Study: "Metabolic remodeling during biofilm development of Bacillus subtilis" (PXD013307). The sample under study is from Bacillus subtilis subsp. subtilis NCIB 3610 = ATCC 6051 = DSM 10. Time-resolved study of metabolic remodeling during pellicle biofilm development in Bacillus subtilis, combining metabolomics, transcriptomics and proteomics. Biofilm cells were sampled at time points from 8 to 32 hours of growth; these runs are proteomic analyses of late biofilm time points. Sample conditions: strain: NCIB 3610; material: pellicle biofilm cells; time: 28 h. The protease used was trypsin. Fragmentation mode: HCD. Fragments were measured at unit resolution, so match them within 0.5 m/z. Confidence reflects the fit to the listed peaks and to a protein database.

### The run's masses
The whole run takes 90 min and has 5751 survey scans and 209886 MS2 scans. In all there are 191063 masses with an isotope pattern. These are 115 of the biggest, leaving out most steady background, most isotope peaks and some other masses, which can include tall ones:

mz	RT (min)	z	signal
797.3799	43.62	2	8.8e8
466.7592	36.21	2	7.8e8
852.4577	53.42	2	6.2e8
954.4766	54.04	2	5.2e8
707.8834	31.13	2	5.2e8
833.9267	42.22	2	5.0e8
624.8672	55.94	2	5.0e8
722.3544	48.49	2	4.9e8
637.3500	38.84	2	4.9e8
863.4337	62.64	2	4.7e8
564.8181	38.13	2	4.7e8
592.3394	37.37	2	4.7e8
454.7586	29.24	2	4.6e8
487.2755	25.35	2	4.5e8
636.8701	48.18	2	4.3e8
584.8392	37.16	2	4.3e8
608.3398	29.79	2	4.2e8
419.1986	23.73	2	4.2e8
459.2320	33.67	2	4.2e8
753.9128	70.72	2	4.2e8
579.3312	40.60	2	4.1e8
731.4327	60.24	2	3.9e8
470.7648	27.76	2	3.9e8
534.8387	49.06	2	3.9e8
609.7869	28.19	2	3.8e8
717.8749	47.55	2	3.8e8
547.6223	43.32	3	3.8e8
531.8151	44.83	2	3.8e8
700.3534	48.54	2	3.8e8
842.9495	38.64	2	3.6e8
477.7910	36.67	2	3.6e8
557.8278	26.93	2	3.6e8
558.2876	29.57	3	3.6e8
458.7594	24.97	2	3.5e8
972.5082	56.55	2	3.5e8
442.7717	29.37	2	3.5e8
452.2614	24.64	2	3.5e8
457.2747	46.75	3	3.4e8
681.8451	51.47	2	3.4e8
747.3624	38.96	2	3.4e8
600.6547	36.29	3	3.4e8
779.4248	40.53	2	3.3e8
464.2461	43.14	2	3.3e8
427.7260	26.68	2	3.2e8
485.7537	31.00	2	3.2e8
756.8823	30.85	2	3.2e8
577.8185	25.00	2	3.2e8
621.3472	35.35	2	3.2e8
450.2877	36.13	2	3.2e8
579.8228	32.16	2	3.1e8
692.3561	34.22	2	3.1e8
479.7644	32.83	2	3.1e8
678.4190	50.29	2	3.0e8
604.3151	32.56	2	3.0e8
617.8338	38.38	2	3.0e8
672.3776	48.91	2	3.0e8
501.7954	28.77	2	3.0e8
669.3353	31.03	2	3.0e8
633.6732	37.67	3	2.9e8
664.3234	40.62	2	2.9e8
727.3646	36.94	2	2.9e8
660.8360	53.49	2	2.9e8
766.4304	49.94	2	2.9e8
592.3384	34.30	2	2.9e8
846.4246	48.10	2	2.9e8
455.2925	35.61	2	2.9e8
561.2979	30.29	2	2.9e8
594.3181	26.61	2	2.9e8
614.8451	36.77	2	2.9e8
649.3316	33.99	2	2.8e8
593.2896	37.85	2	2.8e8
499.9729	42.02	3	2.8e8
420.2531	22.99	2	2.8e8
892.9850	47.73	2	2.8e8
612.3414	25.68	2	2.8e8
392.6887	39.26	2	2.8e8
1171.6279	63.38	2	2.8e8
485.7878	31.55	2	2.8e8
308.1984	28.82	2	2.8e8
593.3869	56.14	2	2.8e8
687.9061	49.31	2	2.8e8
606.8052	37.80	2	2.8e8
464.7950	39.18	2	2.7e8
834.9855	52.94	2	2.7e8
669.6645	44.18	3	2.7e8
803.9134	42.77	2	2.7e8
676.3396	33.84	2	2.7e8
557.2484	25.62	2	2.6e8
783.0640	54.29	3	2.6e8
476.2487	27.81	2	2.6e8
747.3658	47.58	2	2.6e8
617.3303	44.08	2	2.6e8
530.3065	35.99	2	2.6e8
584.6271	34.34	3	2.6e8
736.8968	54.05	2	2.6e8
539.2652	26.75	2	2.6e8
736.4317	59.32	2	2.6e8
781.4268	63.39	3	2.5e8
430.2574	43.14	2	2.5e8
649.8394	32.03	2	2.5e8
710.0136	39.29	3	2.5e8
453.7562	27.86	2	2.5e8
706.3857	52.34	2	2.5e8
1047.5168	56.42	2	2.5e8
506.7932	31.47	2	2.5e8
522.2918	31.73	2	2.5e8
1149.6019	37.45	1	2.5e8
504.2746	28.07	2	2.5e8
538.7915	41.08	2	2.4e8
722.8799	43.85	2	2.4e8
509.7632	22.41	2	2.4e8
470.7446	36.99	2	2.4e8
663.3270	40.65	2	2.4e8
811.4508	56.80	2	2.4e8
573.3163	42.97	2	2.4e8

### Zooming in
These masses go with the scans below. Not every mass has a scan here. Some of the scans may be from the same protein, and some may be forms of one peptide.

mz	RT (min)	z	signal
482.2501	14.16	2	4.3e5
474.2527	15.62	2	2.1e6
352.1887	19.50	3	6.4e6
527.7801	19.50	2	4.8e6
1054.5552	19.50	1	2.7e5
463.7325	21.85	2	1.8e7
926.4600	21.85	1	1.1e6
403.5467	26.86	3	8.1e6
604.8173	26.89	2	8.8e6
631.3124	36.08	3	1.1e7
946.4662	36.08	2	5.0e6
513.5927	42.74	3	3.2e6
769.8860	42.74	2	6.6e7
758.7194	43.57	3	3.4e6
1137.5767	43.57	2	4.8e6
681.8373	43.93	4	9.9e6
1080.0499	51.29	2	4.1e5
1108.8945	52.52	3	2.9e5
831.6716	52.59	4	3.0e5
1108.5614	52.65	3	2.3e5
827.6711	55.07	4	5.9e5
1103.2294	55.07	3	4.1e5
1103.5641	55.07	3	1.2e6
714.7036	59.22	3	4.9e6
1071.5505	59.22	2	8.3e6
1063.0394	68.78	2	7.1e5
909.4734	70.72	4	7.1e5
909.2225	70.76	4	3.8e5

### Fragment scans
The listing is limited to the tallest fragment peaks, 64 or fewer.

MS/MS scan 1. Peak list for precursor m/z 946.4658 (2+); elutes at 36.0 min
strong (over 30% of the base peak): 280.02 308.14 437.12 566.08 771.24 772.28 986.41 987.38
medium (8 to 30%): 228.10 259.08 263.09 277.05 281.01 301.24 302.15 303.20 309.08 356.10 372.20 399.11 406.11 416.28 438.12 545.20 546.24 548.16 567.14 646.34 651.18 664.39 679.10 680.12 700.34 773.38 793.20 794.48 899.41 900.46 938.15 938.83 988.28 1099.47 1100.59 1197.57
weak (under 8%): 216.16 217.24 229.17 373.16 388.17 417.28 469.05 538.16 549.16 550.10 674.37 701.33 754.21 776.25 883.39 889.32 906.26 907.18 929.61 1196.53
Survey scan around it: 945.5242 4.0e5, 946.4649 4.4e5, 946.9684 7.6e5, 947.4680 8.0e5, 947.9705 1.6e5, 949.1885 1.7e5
Assigned peaks: y(2) = 303.20; y(3) = 416.28; y(4) = 545.20; y(6) = 771.24; y(7) = 899.41; y(8) = 986.41; y(9) = 1099.47; b(2) = 308.14; b(3) = 437.12; b(4) = 566.08; b(5) = 679.10; b(6) = 793.20; b(7) = 906.26; y(3)-NH3 = 399.11; y(6)-NH3 = 754.21; y(10)-NH3 = 1196.53; b(4)-H2O = 548.16; b(6)-NH3 = 776.25; b(7)-NH3 = 889.32; a(2) = 280.02; a(4) = 538.16; a(5) = 651.18; y(3) M+1 = 417.28; b(3) M+1 = 438.12; b(4) M+1 = 567.14; y(7) M+1 = 900.46
Ranked matches: {"C(cam)FEELNISKPEEIQR": "confident, 99%"}

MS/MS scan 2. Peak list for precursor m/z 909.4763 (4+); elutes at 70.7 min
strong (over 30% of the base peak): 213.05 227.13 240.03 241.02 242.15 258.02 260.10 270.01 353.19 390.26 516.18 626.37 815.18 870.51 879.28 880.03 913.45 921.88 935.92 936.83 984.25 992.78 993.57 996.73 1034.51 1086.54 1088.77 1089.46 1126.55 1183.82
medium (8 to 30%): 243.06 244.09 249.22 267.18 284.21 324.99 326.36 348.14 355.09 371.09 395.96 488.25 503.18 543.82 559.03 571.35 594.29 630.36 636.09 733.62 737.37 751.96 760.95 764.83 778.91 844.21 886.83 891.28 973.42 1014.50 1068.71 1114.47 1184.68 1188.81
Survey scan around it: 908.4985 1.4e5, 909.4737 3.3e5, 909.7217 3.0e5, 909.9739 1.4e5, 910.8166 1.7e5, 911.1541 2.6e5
Assigned peaks: y(2) = 260.10; y(4) = 488.25; y(7) = 844.21; y(8) = 973.42; y(9) = 1086.54; y(9) 2+ = 543.82; y(15) 2+ = 935.92; y(16) 2+ = 992.78; y(20) 2+ = 1183.82; y(25) 3+ = 996.73; y(26) 3+ = 1034.51; y(27) 3+ = 1088.77; b(2) = 258.02; b(3) = 371.09; b(2)-H2O = 240.03; b(4)-H2O = 516.18; y(18)-H2O 2+ or y(9)-H2O = 1068.71
Ranked matches: {"EQLYLLLHEEPDGLLLETYYDLEEAREVLK isolated at M+1": "confident, 99%"}

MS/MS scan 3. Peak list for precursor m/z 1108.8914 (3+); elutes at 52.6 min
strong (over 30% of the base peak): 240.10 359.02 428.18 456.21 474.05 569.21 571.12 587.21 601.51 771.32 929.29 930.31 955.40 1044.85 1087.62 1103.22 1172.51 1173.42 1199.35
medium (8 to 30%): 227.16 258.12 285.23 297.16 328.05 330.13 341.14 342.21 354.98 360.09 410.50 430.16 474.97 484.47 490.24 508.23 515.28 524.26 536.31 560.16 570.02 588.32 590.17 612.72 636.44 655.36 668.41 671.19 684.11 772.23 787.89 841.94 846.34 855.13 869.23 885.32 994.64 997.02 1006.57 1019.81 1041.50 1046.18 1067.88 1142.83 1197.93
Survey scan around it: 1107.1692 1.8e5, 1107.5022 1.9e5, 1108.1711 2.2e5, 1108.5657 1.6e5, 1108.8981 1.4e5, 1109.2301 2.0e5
Assigned peaks: y(7) = 771.32; y(9) = 929.29; y(11) = 1172.51; y(17) 3+ = 612.72; b(2) = 258.12; b(5) = 587.21; b(6) = 684.11; b(9) = 1041.50; b(12) 2+ = 671.19; b(18) 2+ = 1019.81; b(21) 2+ = 1197.93; b(2)-H2O = 240.10; y(3)-H2O or b(3)-H2O = 341.14; y(3) or b(3) = 359.02; y(4) or b(4) = 474.05; b(5) M+1 = 588.32; y(7) M+1 = 772.23; y(9) M+1 = 930.31; y(11) M+1 = 1173.42
Ranked matches: {"KETDLPIMLNVSM(ox)HEQGVLQDGTPLSDALR isolated at M+1": "tentative, 50%", "KETDLPIM(ox)LNVSMHEQGVLQDGTPLSDALR isolated at M+1": "doubtful, 15%", "KETDLPIMLN(deam)VSM(ox)HEQGVLQDGTPLSDALR": "doubtful, 10%", "KETDLPIMLNVSM(ox)HEQ(deam)GVLQDGTPLSDALR": "doubtful, 5%"}

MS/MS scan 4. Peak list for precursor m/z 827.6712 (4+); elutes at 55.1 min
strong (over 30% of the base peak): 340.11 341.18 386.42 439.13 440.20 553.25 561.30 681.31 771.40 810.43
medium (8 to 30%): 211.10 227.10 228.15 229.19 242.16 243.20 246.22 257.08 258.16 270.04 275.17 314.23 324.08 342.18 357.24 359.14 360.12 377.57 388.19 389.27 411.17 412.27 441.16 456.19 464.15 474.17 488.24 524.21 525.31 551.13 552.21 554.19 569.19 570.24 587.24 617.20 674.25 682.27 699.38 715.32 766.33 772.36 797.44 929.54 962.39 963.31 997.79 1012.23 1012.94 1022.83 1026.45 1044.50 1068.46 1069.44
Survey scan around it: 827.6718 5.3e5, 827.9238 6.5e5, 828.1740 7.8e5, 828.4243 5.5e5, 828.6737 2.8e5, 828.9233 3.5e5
Assigned peaks: y(5) = 561.30; y(6) = 674.25; y(7) = 771.40; y(7) 2+ = 386.42; y(9) = 929.54; y(10) = 1044.50; b(2) = 258.16; b(5) = 587.24; b(7) = 797.44; b(17) 2+ = 962.39; b(18) 2+ = 1012.23; y(10)-H2O = 1026.45; y(3)-H2O or b(3)-H2O = 341.18; b(3) or y(3) = 359.14; b(4)-H2O or y(4)-H2O = 456.19; b(4) or y(4) = 474.17; y(7) M+1 = 772.36
Ranked matches: {"KETDLPIMLNVSMHEQGVLQDGTPLSDALR": "fairly confident, 90%"}

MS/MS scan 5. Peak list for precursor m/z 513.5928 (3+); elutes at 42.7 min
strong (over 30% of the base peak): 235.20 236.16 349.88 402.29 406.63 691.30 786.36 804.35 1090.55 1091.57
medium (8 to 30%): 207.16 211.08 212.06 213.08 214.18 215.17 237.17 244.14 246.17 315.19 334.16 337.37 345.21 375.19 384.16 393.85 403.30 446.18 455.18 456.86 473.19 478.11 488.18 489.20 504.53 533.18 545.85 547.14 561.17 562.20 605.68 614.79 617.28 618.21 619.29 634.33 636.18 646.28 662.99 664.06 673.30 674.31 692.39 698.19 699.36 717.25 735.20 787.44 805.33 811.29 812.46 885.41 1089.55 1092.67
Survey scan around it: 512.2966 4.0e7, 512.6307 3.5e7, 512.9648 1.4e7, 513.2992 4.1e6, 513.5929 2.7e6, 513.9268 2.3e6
Assigned peaks: y(3) = 345.21; y(4) = 402.29; y(5) = 533.18; y(6) = 634.33; y(7) = 691.30; y(8) = 804.35; b(6) = 473.19; b(7) = 636.18; b(8) = 735.20; y(7)-H2O = 673.30; b(6)-H2O = 455.18; b(8)-H2O = 717.25; y(4)-H2O or b(5)-H2O = 384.16; y(6)-NH3 or b(14)-H2O 2+ = 617.28; y(4) M+1 = 403.30; y(7) M+1 = 692.39; y(8) M+1 = 805.33
Ranked matches: {"ASAGDAYVLGTMGGIR": "confident, 99%"}

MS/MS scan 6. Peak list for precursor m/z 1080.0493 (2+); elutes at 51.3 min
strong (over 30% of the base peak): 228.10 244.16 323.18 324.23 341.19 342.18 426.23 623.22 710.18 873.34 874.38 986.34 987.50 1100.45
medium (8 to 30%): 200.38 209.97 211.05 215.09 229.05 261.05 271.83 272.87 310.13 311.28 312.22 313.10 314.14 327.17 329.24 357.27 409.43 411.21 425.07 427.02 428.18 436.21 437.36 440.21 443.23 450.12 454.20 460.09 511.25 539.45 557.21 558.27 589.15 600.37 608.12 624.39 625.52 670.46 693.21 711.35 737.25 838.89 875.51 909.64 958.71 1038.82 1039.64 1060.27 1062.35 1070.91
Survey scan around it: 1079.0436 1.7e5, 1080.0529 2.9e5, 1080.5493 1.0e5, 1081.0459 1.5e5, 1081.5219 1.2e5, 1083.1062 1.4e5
Assigned peaks: y(4) = 460.09; y(5) = 623.22; y(6) = 710.18; y(7) = 873.34; y(8) = 986.34; y(17) 2+ = 909.64; b(2) = 228.10; b(3) = 341.19; b(4) = 454.20; b(5) = 511.25; y(4)-NH3 = 443.23; y(6)-NH3 = 693.21; b(2)-H2O = 209.97; b(3)-H2O = 323.18; b(4)-H2O = 436.21; b(6)-H2O = 608.12; b(8)-NH3 = 737.25; a(4) = 426.23; y(6) M+1 = 711.35; y(7) M+1 = 874.38
Ranked matches: {"QVLIGDGAM(ox)GTLLYSYGIDR isolated at M+1": "confident, 99%"}

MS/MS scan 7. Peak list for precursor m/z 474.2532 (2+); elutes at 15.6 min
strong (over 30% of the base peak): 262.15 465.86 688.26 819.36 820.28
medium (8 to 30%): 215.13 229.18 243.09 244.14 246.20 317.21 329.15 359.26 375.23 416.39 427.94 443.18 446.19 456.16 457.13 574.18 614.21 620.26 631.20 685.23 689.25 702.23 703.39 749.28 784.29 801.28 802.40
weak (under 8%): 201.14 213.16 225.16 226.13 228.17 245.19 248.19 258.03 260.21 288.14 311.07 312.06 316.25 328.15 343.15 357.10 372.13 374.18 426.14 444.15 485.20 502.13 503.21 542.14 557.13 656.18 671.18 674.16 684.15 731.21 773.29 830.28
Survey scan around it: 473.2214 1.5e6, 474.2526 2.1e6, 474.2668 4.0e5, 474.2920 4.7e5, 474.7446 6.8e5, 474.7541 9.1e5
Assigned peaks: y(2) = 246.20; y(3) = 317.21; y(4) = 446.19; y(5) = 574.18; y(6) = 688.26; y(7) = 819.36; b(3) = 374.18; b(4) = 502.13; b(5) = 631.20; b(6) = 702.23; b(7) = 801.28; y(2)-H2O = 228.17; y(5)-NH3 = 557.13; y(6)-NH3 = 671.18; b(2)-NH3 = 243.09; b(3)-NH3 = 357.10; b(4)-NH3 = 485.20; b(5)-NH3 = 614.21; b(6)-H2O = 684.15; b(6)-NH3 = 685.23; b(7)-NH3 = 784.29; a(7) = 773.29; y(6) M+1 = 689.25; b(6) M+1 = 703.39; y(7) M+1 = 820.28
Ranked matches: {"KMNQEAVK": "confident, 99%"}

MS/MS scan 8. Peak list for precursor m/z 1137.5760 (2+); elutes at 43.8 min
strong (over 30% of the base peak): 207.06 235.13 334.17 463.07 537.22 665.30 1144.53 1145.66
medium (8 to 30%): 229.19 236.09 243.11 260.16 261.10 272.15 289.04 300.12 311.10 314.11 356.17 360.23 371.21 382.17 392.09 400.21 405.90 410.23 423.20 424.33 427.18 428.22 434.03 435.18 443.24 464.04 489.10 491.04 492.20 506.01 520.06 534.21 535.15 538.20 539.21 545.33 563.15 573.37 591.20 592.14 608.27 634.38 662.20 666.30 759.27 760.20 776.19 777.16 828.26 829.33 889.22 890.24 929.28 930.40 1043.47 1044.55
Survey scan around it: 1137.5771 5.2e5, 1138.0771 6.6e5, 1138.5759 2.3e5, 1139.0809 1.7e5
Assigned peaks: y(2) = 260.16; y(3) = 423.20; y(4) = 537.22; y(5) = 608.27; y(6) = 665.30; y(7) = 828.26; y(8) = 929.28; y(9) = 1043.47; y(10) = 1144.53; b(2) = 235.13; b(3) = 334.17; b(4) = 463.07; b(5) = 534.21; b(6) = 591.20; b(7) = 662.20; b(8) = 776.19; y(2)-NH3 = 243.11; b(8)-NH3 = 759.27; a(2) = 207.06; a(4) = 435.18; a(6) = 563.15; b(4) M+1 = 464.04; y(4) M+1 = 538.20; b(6) M+1 = 592.14; y(6) M+1 = 666.30; y(7) M+1 = 829.33
Ranked matches: {"AYVEAGANIIQTNTYGANYIK": "confident, 99%"}

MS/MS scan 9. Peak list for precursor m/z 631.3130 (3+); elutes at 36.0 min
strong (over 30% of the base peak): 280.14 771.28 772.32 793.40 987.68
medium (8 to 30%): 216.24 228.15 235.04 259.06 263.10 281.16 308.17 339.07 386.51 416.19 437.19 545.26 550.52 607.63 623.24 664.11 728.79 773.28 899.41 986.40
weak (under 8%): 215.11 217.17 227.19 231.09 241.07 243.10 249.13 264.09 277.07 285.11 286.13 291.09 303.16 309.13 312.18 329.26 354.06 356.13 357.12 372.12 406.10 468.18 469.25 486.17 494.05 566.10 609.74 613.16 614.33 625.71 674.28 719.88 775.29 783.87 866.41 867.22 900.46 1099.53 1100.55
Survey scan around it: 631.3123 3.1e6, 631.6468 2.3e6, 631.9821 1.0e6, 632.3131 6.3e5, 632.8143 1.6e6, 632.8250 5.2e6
Same neutral mass as scan 1, at another charge and at about the same time. Recurring here: scan 1's b(4), y(2), y(3), y(4), y(6), y(7), y(8) and y(9).
Assigned peaks: y(2) = 303.16; y(3) = 416.19; y(4) = 545.26; y(6) = 771.28; y(6) 2+ = 386.51; y(7) = 899.41; y(8) = 986.40; y(9) = 1099.53; y(9) 2+ = 550.52; y(10) 2+ = 607.63; y(11) 2+ = 664.11; y(12) 2+ = 728.79; y(14) 2+ = 866.41; b(2) = 308.17; b(3) = 437.19; b(4) = 566.10; b(10) 2+ = 609.74; y(2)-H2O = 285.11; b(6)-H2O = 775.29; a(2) = 280.14; b(6) or y(13) 2+ = 793.40; y(6) M+1 = 772.32; y(7) M+1 = 900.46; y(9) M+1 = 1100.55
Ranked matches: {"C(cam)FEELNISKPEEIQR": "confident, 99%"}

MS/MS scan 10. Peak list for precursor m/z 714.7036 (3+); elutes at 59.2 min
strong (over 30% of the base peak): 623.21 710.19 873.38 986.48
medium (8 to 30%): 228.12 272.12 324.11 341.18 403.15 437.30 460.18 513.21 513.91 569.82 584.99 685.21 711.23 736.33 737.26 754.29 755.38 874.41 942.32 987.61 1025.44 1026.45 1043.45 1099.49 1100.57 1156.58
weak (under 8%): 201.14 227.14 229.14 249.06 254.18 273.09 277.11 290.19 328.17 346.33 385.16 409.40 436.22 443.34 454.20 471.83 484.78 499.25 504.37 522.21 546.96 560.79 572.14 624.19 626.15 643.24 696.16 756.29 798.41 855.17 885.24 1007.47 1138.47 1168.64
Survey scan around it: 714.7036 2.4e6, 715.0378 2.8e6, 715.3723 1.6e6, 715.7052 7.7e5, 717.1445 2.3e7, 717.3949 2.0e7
Assigned peaks: y(2) = 290.19; y(3) = 403.15; y(4) = 460.18; y(5) = 623.21; y(6) = 710.19; y(7) = 873.38; y(8) = 986.48; y(9) = 1099.49; y(19) 2+ = 1007.47; b(2) = 228.12; b(3) = 341.18; b(4) = 454.20; b(8) = 754.29; b(9) = 885.24; b(10) = 942.32; b(10) 2+ = 471.83; b(11) = 1043.45; b(11) 2+ = 522.21; b(12) = 1156.58; y(2)-H2O = 272.12; y(3)-H2O = 385.16; b(3)-NH3 = 324.11; b(4)-H2O = 436.22; b(8)-H2O = 736.33; b(11)-H2O = 1025.44; b(11)-H2O 2+ = 513.21; b(12)-H2O 2+ = 569.82; y(7) 2+ or b(4)-NH3 = 437.30; y(5) M+1 = 624.19; y(6) M+1 = 711.23; b(8) M+1 = 755.38; y(7) M+1 = 874.41; y(8) M+1 = 987.61; b(11)-H2O M+1 = 1026.45; y(9) M+1 = 1100.57
Ranked matches: {"QVLIGDGAMGTLLYSYGIDR": "confident, 99%"}

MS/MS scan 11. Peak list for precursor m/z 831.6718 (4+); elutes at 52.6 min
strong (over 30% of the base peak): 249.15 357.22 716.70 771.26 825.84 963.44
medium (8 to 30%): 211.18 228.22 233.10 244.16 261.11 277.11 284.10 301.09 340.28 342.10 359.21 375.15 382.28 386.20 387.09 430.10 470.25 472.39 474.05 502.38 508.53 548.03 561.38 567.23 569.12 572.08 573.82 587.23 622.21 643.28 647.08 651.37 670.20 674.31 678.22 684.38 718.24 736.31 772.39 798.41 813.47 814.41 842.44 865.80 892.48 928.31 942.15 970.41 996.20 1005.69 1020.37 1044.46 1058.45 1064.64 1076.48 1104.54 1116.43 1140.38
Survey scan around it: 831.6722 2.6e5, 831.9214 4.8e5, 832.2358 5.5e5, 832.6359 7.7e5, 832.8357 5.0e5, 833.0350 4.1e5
Against scan 4, this peptide measures about 16.00 Da heavier. Recurring here: scan 4's b(5), y(5), y(6), y(7) and y(10). Moved by the same mass, divided by the ion's charge: that scan's b(17) 2+ to 970.41, b(18) 2+ to 1020.37.
Assigned peaks: y(5) = 561.38; y(6) = 674.31; y(7) = 771.26; y(10) = 1044.46; b(5) = 587.23; b(6) = 684.38; b(8) = 928.31; b(14) 2+ = 813.47; b(16) 2+ = 942.15; b(17) 2+ = 970.41; b(18) 2+ = 1020.37; y(3) or b(3) = 359.21; b(4) or y(4) = 474.05; y(7) M+1 = 772.39
Ranked matches: {"KETDLPIMLNVSM(ox)HEQGVLQDGTPLSDALR": "tentative, 60%", "KETDLPIM(ox)LNVSMHEQGVLQDGTPLSDALR": "doubtful, 25%"}
Same sequence; the site is what is uncertain.

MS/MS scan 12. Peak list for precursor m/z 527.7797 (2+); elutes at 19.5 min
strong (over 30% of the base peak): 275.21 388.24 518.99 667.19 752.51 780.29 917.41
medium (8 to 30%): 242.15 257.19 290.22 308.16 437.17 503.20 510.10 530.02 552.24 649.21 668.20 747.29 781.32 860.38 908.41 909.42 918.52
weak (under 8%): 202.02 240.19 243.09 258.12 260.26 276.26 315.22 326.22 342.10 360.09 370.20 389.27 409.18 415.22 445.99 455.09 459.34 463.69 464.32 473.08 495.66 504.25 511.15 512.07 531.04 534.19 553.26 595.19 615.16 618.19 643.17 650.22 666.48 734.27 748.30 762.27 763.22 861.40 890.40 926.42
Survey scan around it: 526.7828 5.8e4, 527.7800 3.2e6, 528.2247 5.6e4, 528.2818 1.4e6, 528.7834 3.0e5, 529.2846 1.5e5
Assigned peaks: y(2) = 275.21; y(3) = 388.24; y(4) = 503.20; y(6) = 747.29; y(7) = 860.38; y(8) = 917.41; b(3) = 308.16; b(4) = 437.17; b(5) = 552.24; b(6) = 667.19; b(7) = 780.29; b(8) = 908.41; y(2)-H2O = 257.19; y(3)-H2O = 370.20; b(3)-H2O = 290.22; b(5)-H2O = 534.19; b(6)-H2O = 649.21; b(7)-H2O = 762.27; b(8)-H2O = 890.40; a(4) = 409.18; prec-H2O 2+ = 518.99; y(3) M+1 = 389.27; y(4) M+1 = 504.25; b(5) M+1 = 553.26; b(6)-H2O M+1 = 650.22; b(6) M+1 = 668.20; y(6) M+1 = 748.30; b(7)-H2O M+1 = 763.22; b(7) M+1 = 781.32; y(7) M+1 = 861.40; b(8) M+1 = 909.42; y(8) M+1 = 918.52
Ranked matches: {"HGLEDDIKK": "confident, 99%"}

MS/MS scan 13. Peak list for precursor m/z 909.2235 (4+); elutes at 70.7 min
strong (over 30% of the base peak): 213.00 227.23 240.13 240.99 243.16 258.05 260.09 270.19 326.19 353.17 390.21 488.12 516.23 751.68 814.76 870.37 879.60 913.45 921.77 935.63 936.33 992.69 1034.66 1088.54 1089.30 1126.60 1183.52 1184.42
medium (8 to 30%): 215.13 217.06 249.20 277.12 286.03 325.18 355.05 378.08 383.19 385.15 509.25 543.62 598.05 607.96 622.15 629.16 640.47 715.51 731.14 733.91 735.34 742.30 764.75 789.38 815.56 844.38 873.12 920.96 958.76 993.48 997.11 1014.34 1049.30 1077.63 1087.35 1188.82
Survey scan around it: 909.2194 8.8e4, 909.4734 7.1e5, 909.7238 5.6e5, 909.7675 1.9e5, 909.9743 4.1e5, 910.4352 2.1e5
Assigned peaks: y(2) = 260.09; y(4) = 488.12; y(6) = 715.51; y(7) = 844.38; y(14) 2+ = 879.60; y(15) 2+ = 936.33; y(16) 2+ = 992.69; y(17) 2+ = 1049.30; y(18) 2+ = 1077.63; y(20) 2+ = 1183.52; y(20) 3+ = 789.38; y(27) 3+ = 1088.54; b(2) = 258.05; b(5)-H2O = 629.16; b(6)-H2O = 742.30
Ranked matches: {"EQLYLLLHEEPDGLLLETYYDLEEAREVLK": "confident, 99%"}

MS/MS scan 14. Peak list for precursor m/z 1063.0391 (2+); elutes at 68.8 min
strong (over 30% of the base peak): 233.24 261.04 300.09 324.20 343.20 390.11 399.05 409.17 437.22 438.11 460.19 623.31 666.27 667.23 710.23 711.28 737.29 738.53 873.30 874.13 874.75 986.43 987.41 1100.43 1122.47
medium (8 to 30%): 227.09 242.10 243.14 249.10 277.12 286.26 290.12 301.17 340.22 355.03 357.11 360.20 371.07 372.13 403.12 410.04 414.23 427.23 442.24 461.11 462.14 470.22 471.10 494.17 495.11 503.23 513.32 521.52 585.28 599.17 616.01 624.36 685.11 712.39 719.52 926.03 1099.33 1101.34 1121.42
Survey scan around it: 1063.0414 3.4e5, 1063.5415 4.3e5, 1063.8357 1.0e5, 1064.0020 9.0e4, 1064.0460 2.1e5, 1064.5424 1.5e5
Relative to scan 10, the neutral mass is about 17.03 Da lighter. Shared peaks include that scan's y(2), y(3), y(4), y(5), y(6), y(7) and y(8). Moved by the same mass: scan 10's b(3) to 324.20, b(4) to 437.22, b(8) to 737.29.
Assigned peaks: y(2) = 290.12; y(3) = 403.12; y(4) = 460.19; y(5) = 623.31; y(6) = 710.23; y(7) = 873.30; y(8) = 986.43; b(3) = 324.20; b(4) = 437.22; b(5) = 494.17; b(7) = 666.27; b(8) = 737.29; b(12)-H2O = 1121.42; a(4) = 409.17; b(4) M+1 = 438.11; y(4) M+1 = 461.11; y(5) M+1 = 624.36; b(7) M+1 = 667.23; y(6) M+1 = 711.28; y(7) M+1 = 874.13; y(8) M+1 = 987.41
Ranked matches: {"(pyro)-QVLIGDGAMGTLLYSYGIDR": "confident, 99%"}

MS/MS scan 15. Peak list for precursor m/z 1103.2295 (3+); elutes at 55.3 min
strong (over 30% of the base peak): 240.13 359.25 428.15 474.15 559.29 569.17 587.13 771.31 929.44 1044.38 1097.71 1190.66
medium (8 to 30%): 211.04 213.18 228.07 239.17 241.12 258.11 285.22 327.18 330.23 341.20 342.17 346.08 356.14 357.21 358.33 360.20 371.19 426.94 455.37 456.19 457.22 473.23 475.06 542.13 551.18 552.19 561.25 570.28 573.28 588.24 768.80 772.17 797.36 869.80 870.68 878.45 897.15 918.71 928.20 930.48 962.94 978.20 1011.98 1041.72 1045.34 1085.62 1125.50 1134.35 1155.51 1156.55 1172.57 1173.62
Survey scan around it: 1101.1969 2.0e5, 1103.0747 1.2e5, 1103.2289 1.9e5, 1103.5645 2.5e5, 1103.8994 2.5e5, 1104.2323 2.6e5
Same neutral mass as scan 4, at another charge and at about the same time. Shared peaks include that scan's b(2), b(5), b(7), b(18) 2+, y(5), y(7), y(9) and y(10).
Assigned peaks: y(3) = 359.25; y(5) = 561.25; y(7) = 771.31; y(9) = 929.44; y(10) = 1044.38; y(11) = 1172.57; y(17) 2+ = 918.71; y(21) 2+ = 1134.35; y(22) 2+ = 1190.66; b(2) = 258.11; b(5) = 587.13; b(7) = 797.36; b(10) = 1155.51; b(17) 2+ = 962.94; b(18) 2+ = 1011.98; b(2)-H2O = 240.13; y(3)-H2O or b(3)-H2O = 341.20; y(3)-NH3 or b(3)-NH3 = 342.17; b(4)-H2O or y(4)-H2O = 456.19; y(4)-NH3 or b(4)-NH3 = 457.22; y(4) or b(4) = 474.15; y(3) M+1 = 360.20; b(5) M+1 = 588.24; y(7) M+1 = 772.17; y(9) M+1 = 930.48; y(10) M+1 = 1045.34; y(11) M+1 = 1173.62
Ranked matches: {"KETDLPIMLNVSMHEQGVLQDGTPLSDALR": "confident, 99%"}

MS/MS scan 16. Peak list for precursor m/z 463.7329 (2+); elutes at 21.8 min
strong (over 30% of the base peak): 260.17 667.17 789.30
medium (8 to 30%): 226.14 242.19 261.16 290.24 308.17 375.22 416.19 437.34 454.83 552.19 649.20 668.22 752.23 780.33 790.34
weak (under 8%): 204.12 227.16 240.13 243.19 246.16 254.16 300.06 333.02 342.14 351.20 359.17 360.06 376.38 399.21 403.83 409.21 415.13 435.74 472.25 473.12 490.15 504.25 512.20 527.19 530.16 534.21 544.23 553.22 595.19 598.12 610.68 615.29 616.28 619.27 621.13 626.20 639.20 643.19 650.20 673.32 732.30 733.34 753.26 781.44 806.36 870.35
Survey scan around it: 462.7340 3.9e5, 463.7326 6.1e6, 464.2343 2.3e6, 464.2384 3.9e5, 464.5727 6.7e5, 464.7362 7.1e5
Relative to scan 12, the neutral mass is about 128.09 Da lighter. Shared peaks include that scan's b(3), b(4), b(5), b(6) and b(7). Shifted by that mass: scan 12's y(3) to 260.17 (y(2) here), y(4) to 375.22 (y(3) here), y(6) to 619.27 (y(5) here), y(7) to 732.30 (y(6) here), y(8) to 789.30 (y(7) here).
Assigned peaks: y(2) = 260.17; y(3) = 375.22; y(4) = 490.15; y(5) = 619.27; y(6) = 732.30; y(7) = 789.30; b(3) = 308.17; b(4) = 437.34; b(5) = 552.19; b(6) = 667.17; b(7) = 780.33; y(2)-H2O = 242.19; y(4)-H2O = 472.25; y(4)-NH3 = 473.12; b(3)-H2O = 290.24; b(5)-H2O = 534.21; b(6)-H2O = 649.20; a(4) = 409.21; prec-H2O 2+ = 454.83; b(5) M+1 = 553.22; b(6)-H2O M+1 = 650.20; b(6) M+1 = 668.22; y(6) M+1 = 733.34; b(7) M+1 = 781.44; y(7) M+1 = 790.34
Ranked matches: {"HGLEDDIK": "confident, 99%"}

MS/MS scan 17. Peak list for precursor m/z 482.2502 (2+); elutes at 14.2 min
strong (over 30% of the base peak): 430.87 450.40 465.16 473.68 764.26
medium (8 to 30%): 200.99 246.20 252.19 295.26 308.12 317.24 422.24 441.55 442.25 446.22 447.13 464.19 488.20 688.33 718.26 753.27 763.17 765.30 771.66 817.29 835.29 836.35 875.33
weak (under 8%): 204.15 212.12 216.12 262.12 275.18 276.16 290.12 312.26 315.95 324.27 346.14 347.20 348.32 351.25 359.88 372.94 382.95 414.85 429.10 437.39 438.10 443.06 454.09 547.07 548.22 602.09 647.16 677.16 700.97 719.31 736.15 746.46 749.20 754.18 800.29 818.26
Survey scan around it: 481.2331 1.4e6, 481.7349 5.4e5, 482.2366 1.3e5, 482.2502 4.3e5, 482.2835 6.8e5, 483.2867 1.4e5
Against scan 7, the neutral mass is about 15.99 Da heavier. The peaks in common include scan 7's y(2), y(3), y(4) and y(6). Shifted by that mass: scan 7's b(5) to 647.16, b(6) to 718.26, b(7) to 817.29, y(7) to 835.29.
Assigned peaks: y(2) = 246.20; y(3) = 317.24; y(4) = 446.22; y(6) = 688.33; y(7) = 835.29; b(2) = 276.16; b(5) = 647.16; b(6) = 718.26; b(7) = 817.29; y(4)-NH3 = 429.10; b(7)-NH3 = 800.29; prec-H2O 2+ = 473.68; b(6) M+1 = 719.31; y(7) M+1 = 836.35
Ranked matches: {"KM(ox)NQEAVK": "confident, 99%"}

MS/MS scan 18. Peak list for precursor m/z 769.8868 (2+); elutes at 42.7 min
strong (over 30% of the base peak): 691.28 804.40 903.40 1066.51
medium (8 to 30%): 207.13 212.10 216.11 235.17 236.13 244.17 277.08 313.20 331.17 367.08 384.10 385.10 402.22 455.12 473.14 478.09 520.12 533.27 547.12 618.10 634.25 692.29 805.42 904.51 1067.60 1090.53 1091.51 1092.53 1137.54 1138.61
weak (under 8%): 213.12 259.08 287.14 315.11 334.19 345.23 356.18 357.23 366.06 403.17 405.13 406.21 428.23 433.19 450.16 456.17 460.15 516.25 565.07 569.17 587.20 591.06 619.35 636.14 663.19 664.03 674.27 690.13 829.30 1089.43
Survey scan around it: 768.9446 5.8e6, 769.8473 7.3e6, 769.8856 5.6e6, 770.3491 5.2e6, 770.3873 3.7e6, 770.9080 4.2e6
The same neutral mass as scan 5, in a different charge state and at about the same time. Recurring here: that scan's b(6), b(7), y(3), y(4), y(5), y(6), y(7) and y(8).
Assigned peaks: y(3) = 345.23; y(4) = 402.22; y(5) = 533.27; y(6) = 634.25; y(7) = 691.28; y(8) = 804.40; y(9) = 903.40; y(10) = 1066.51; y(11) = 1137.54; b(4) = 287.14; b(6) = 473.14; b(7) = 636.14; y(5)-NH3 = 516.25; y(7)-NH3 = 674.27; b(3)-H2O = 212.10; b(5)-H2O = 384.10; b(6)-H2O = 455.12; a(4) = 259.08; y(4) M+1 = 403.17; y(7) M+1 = 692.29; y(8) M+1 = 805.42; y(9) M+1 = 904.51; y(10) M+1 = 1067.60; y(11) M+1 = 1138.61
Ranked matches: {"ASAGDAYVLGTMGGIR": "confident, 99%"}

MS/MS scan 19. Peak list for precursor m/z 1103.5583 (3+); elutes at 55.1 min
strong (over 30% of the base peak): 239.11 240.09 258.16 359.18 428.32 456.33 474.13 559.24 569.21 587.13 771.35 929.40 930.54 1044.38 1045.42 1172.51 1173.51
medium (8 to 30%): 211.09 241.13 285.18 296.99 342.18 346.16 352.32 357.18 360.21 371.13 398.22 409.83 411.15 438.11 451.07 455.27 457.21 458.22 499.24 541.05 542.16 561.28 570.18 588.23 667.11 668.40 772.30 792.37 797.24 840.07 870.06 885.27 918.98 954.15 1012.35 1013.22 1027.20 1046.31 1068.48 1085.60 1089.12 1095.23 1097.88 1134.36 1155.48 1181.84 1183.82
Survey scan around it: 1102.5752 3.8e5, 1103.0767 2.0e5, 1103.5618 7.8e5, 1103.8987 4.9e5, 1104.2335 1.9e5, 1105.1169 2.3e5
Assigned peaks: y(3) = 359.18; y(5) = 561.28; y(7) = 771.35; y(9) = 929.40; y(10) = 1044.38; y(11) = 1172.51; y(17) 2+ = 918.98; y(21) 2+ = 1134.36; b(2) = 258.16; b(5) = 587.13; b(7) = 797.24; b(10) = 1155.48; b(15) 2+ = 870.06; b(2)-H2O = 240.09; b(5)-H2O = 569.21; a(5) = 559.24; y(3)-NH3 or b(3)-NH3 = 342.18; b(4) or y(4) = 474.13; y(3) M+1 = 360.21; b(5) M+1 = 588.23; y(7) M+1 = 772.30; y(9) M+1 = 930.54; y(11) M+1 = 1173.51
Ranked matches: {"KETDLPIMLNVSMHEQ(deam)GVLQDGTPLSDALR": "doubtful, 35%", "KETDLPIMLNVSMHEQGVLQ(deam)DGTPLSDALR": "doubtful, 35%", "KETDLPIMLNVSMHEQGVLQDGTPLSDALR isolated at M+1": "doubtful, 20%"}

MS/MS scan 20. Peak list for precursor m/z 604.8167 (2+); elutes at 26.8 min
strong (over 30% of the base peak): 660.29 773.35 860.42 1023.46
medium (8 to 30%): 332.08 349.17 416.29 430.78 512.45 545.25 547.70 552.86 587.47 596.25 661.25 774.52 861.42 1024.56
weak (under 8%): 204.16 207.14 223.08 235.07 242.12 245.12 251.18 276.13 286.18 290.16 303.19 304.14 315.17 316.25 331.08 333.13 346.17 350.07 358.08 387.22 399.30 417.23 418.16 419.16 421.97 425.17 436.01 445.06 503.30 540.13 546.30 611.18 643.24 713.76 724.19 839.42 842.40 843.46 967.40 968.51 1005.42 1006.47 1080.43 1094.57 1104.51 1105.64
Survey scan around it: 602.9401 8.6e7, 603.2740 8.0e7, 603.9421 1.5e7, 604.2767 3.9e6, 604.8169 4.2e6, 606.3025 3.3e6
Assigned peaks: y(2) = 303.19; y(3) = 416.29; y(4) = 545.25; y(5) = 660.29; y(6) = 773.35; y(6) 2+ = 387.22; y(7) = 860.42; y(7) 2+ = 430.78; y(8) = 1023.46; y(8) 2+ = 512.45; y(9) = 1094.57; y(9) 2+ = 547.70; b(3) = 349.17; y(2)-NH3 = 286.18; y(3)-NH3 = 399.30; y(5)-NH3 = 643.24; y(7)-H2O = 842.40; y(7)-NH3 = 843.46; y(8)-H2O = 1005.42; b(3)-H2O = 331.08; b(3)-NH3 = 332.08; b(4)-H2O = 418.16; b(3) M+1 = 350.07; y(3) M+1 = 417.23; y(4) M+1 = 546.30; y(5) M+1 = 661.25; y(6) M+1 = 774.52; y(7) M+1 = 861.42; y(8) M+1 = 1024.56
Ranked matches: {"NAYSLDEIKR": "confident, 99%"}

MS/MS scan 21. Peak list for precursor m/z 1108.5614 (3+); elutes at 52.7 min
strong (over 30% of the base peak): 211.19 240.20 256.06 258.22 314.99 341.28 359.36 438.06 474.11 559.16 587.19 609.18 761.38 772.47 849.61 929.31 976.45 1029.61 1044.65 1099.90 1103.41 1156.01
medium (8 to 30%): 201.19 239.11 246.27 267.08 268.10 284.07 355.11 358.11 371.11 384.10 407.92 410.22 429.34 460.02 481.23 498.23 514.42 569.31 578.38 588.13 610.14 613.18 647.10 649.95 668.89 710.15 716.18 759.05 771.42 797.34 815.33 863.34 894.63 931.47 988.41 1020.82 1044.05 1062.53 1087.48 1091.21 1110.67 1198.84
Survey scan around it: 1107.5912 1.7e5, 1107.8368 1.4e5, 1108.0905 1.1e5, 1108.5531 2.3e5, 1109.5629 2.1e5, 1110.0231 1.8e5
Relative to scan 15, the neutral mass is about 16.00 Da heavier. The peaks in common include scan 15's b(2), b(5), b(7), y(3), y(7), y(9) and y(10). Shifted by that mass, divided by the ion's charge: scan 15's y(22) 2+ to 1198.84.
Assigned peaks: y(3) = 359.36; y(7) = 771.42; y(9) = 929.31; y(10) = 1044.65; y(22) 2+ = 1198.84; b(2) = 258.22; b(5) = 587.19; b(7) = 797.34; b(10) 2+ = 578.38; b(2)-H2O = 240.20; y(3)-H2O or b(3)-H2O = 341.28; y(4) or b(4) = 474.11; b(5) M+1 = 588.13
Ranked matches: {"KETDLPIMLNVSM(ox)HEQGVLQDGTPLSDALR": "leaning, 80%", "KETDLPIM(ox)LNVSMHEQGVLQDGTPLSDALR": "doubtful, 10%"}
Same sequence; the site is what is uncertain.

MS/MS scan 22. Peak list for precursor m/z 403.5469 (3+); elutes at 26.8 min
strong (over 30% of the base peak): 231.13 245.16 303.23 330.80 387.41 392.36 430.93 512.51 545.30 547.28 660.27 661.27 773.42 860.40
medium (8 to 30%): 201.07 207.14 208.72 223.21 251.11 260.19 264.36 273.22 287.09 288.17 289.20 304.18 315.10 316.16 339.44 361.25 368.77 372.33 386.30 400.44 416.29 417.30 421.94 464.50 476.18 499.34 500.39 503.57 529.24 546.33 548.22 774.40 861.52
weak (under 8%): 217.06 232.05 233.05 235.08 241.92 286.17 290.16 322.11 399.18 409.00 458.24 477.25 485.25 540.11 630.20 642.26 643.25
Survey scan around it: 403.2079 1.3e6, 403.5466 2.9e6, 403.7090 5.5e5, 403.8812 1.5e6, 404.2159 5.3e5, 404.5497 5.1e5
The same neutral mass as scan 20, in a different charge state and at about the same time. Recurring here: that scan's y(3), y(4), y(5), y(6), y(6) 2+, y(7), y(7) 2+ and y(8) 2+.
Assigned peaks: y(2) = 303.23; y(3) = 416.29; y(3) 2+ = 208.72; y(4) = 545.30; y(4) 2+ = 273.22; y(5) = 660.27; y(5) 2+ = 330.80; y(6) = 773.42; y(6) 2+ = 387.41; y(7) = 860.40; y(7) 2+ = 430.93; y(8) 2+ = 512.51; y(2)-NH3 = 286.17; y(3)-NH3 = 399.18; y(3) M+1 = 417.30; y(4) M+1 = 546.33; y(5) M+1 = 661.27; y(6) M+1 = 774.40; y(7) M+1 = 861.52
Ranked matches: {"NAYSLDEIKR": "confident, 99%"}

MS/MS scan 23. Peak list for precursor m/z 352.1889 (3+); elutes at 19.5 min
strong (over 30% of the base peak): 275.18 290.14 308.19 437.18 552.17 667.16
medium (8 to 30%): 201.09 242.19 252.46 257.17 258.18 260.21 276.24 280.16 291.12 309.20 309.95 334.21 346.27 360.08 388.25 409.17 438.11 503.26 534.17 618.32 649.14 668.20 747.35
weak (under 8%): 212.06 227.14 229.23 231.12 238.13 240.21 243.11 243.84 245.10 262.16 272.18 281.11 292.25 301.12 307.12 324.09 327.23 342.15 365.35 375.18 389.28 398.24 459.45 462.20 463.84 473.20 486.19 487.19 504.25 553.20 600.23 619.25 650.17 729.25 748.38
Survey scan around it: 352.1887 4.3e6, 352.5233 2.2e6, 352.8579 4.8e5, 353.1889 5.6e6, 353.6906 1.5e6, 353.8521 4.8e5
The same neutral mass as scan 12, at another charge and at about the same time. The peaks in common include scan 12's b(3), b(4), b(5), b(6), y(2), y(3), y(4) and y(6).
Assigned peaks: y(2) = 275.18; y(3) = 388.25; y(4) = 503.26; y(4) 2+ = 252.46; y(5) = 618.32; y(5) 2+ = 309.95; y(6) = 747.35; b(3) = 308.19; b(4) = 437.18; b(5) = 552.17; b(6) = 667.16; b(6) 2+ = 334.21; y(2)-H2O = 257.17; y(2)-NH3 = 258.18; b(3)-H2O = 290.14; b(5)-H2O = 534.17; a(3) = 280.16; prec-H2O 3+ = 346.27; y(3) M+1 = 389.28; b(4) M+1 = 438.11; y(4) M+1 = 504.25; b(5) M+1 = 553.20; y(5) M+1 = 619.25; b(6) M+1 = 668.20; y(6) M+1 = 748.38
Ranked matches: {"HGLEDDIKK": "confident, 99%"}

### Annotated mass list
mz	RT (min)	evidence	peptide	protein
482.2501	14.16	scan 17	KM(ox)NQEAVK	yitJ
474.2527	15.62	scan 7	KMNQEAVK	yitJ
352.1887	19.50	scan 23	HGLEDDIKK	yitJ
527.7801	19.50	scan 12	HGLEDDIKK	yitJ
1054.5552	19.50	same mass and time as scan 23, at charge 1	HGLEDDIKK	yitJ
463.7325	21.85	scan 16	HGLEDDIK	yitJ
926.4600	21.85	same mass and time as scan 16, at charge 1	HGLEDDIK	yitJ
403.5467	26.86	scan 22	NAYSLDEIKR	yitJ
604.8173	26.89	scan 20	NAYSLDEIKR	yitJ
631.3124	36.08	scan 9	C(cam)FEELNISKPEEIQR	yitJ
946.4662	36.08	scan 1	C(cam)FEELNISKPEEIQR	yitJ
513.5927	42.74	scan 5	ASAGDAYVLGTMGGIR	yitJ
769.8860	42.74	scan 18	ASAGDAYVLGTMGGIR	yitJ
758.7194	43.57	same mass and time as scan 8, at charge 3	AYVEAGANIIQTNTYGANYIK	yitJ
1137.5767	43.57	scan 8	AYVEAGANIIQTNTYGANYIK	yitJ
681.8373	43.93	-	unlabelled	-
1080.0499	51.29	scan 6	QVLIGDGAM(ox)GTLLYSYGIDR isolated at M+1	yitJ
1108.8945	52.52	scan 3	KETDLPIMLNVSM(ox)HEQGVLQDGTPLSDALR isolated at M+1 (uncertain)	yitJ, if the peptide is right
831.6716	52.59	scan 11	KETDLPIMLNVSM(ox)HEQGVLQDGTPLSDALR (site uncertain)	yitJ
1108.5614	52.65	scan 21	KETDLPIMLNVSM(ox)HEQGVLQDGTPLSDALR (site uncertain)	yitJ
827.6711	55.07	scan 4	KETDLPIMLNVSMHEQGVLQDGTPLSDALR	yitJ
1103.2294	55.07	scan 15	KETDLPIMLNVSMHEQGVLQDGTPLSDALR	yitJ
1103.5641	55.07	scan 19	KETDLPIMLNVSMHEQ(deam)GVLQDGTPLSDALR (modification uncertain)	yitJ
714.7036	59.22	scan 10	QVLIGDGAMGTLLYSYGIDR	yitJ
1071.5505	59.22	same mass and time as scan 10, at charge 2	QVLIGDGAMGTLLYSYGIDR	yitJ
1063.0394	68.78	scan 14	(pyro)-QVLIGDGAMGTLLYSYGIDR	yitJ
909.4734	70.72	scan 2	EQLYLLLHEEPDGLLLETYYDLEEAREVLK isolated at M+1	yitJ
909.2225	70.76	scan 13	EQLYLLLHEEPDGLLLETYYDLEEAREVLK	yitJ

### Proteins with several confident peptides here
- Scans 1, 2, 4, 5, 6, 7, 8, 9, 10, 11, 12, 13, 14, 15, 16, 17, 18, 19, 20, 21, 22 and 23: 10 peptides of Bifunctional homocysteine S-methyltransferase/5,10-methylenetetrahydrofolate reductase (yitJ, O06745). These scans cover residues 10-44, 48-68, 72-87, 91-106, 111-120, 124-153 and 157-186 of its 612 residues. Scan 3 may belong here too.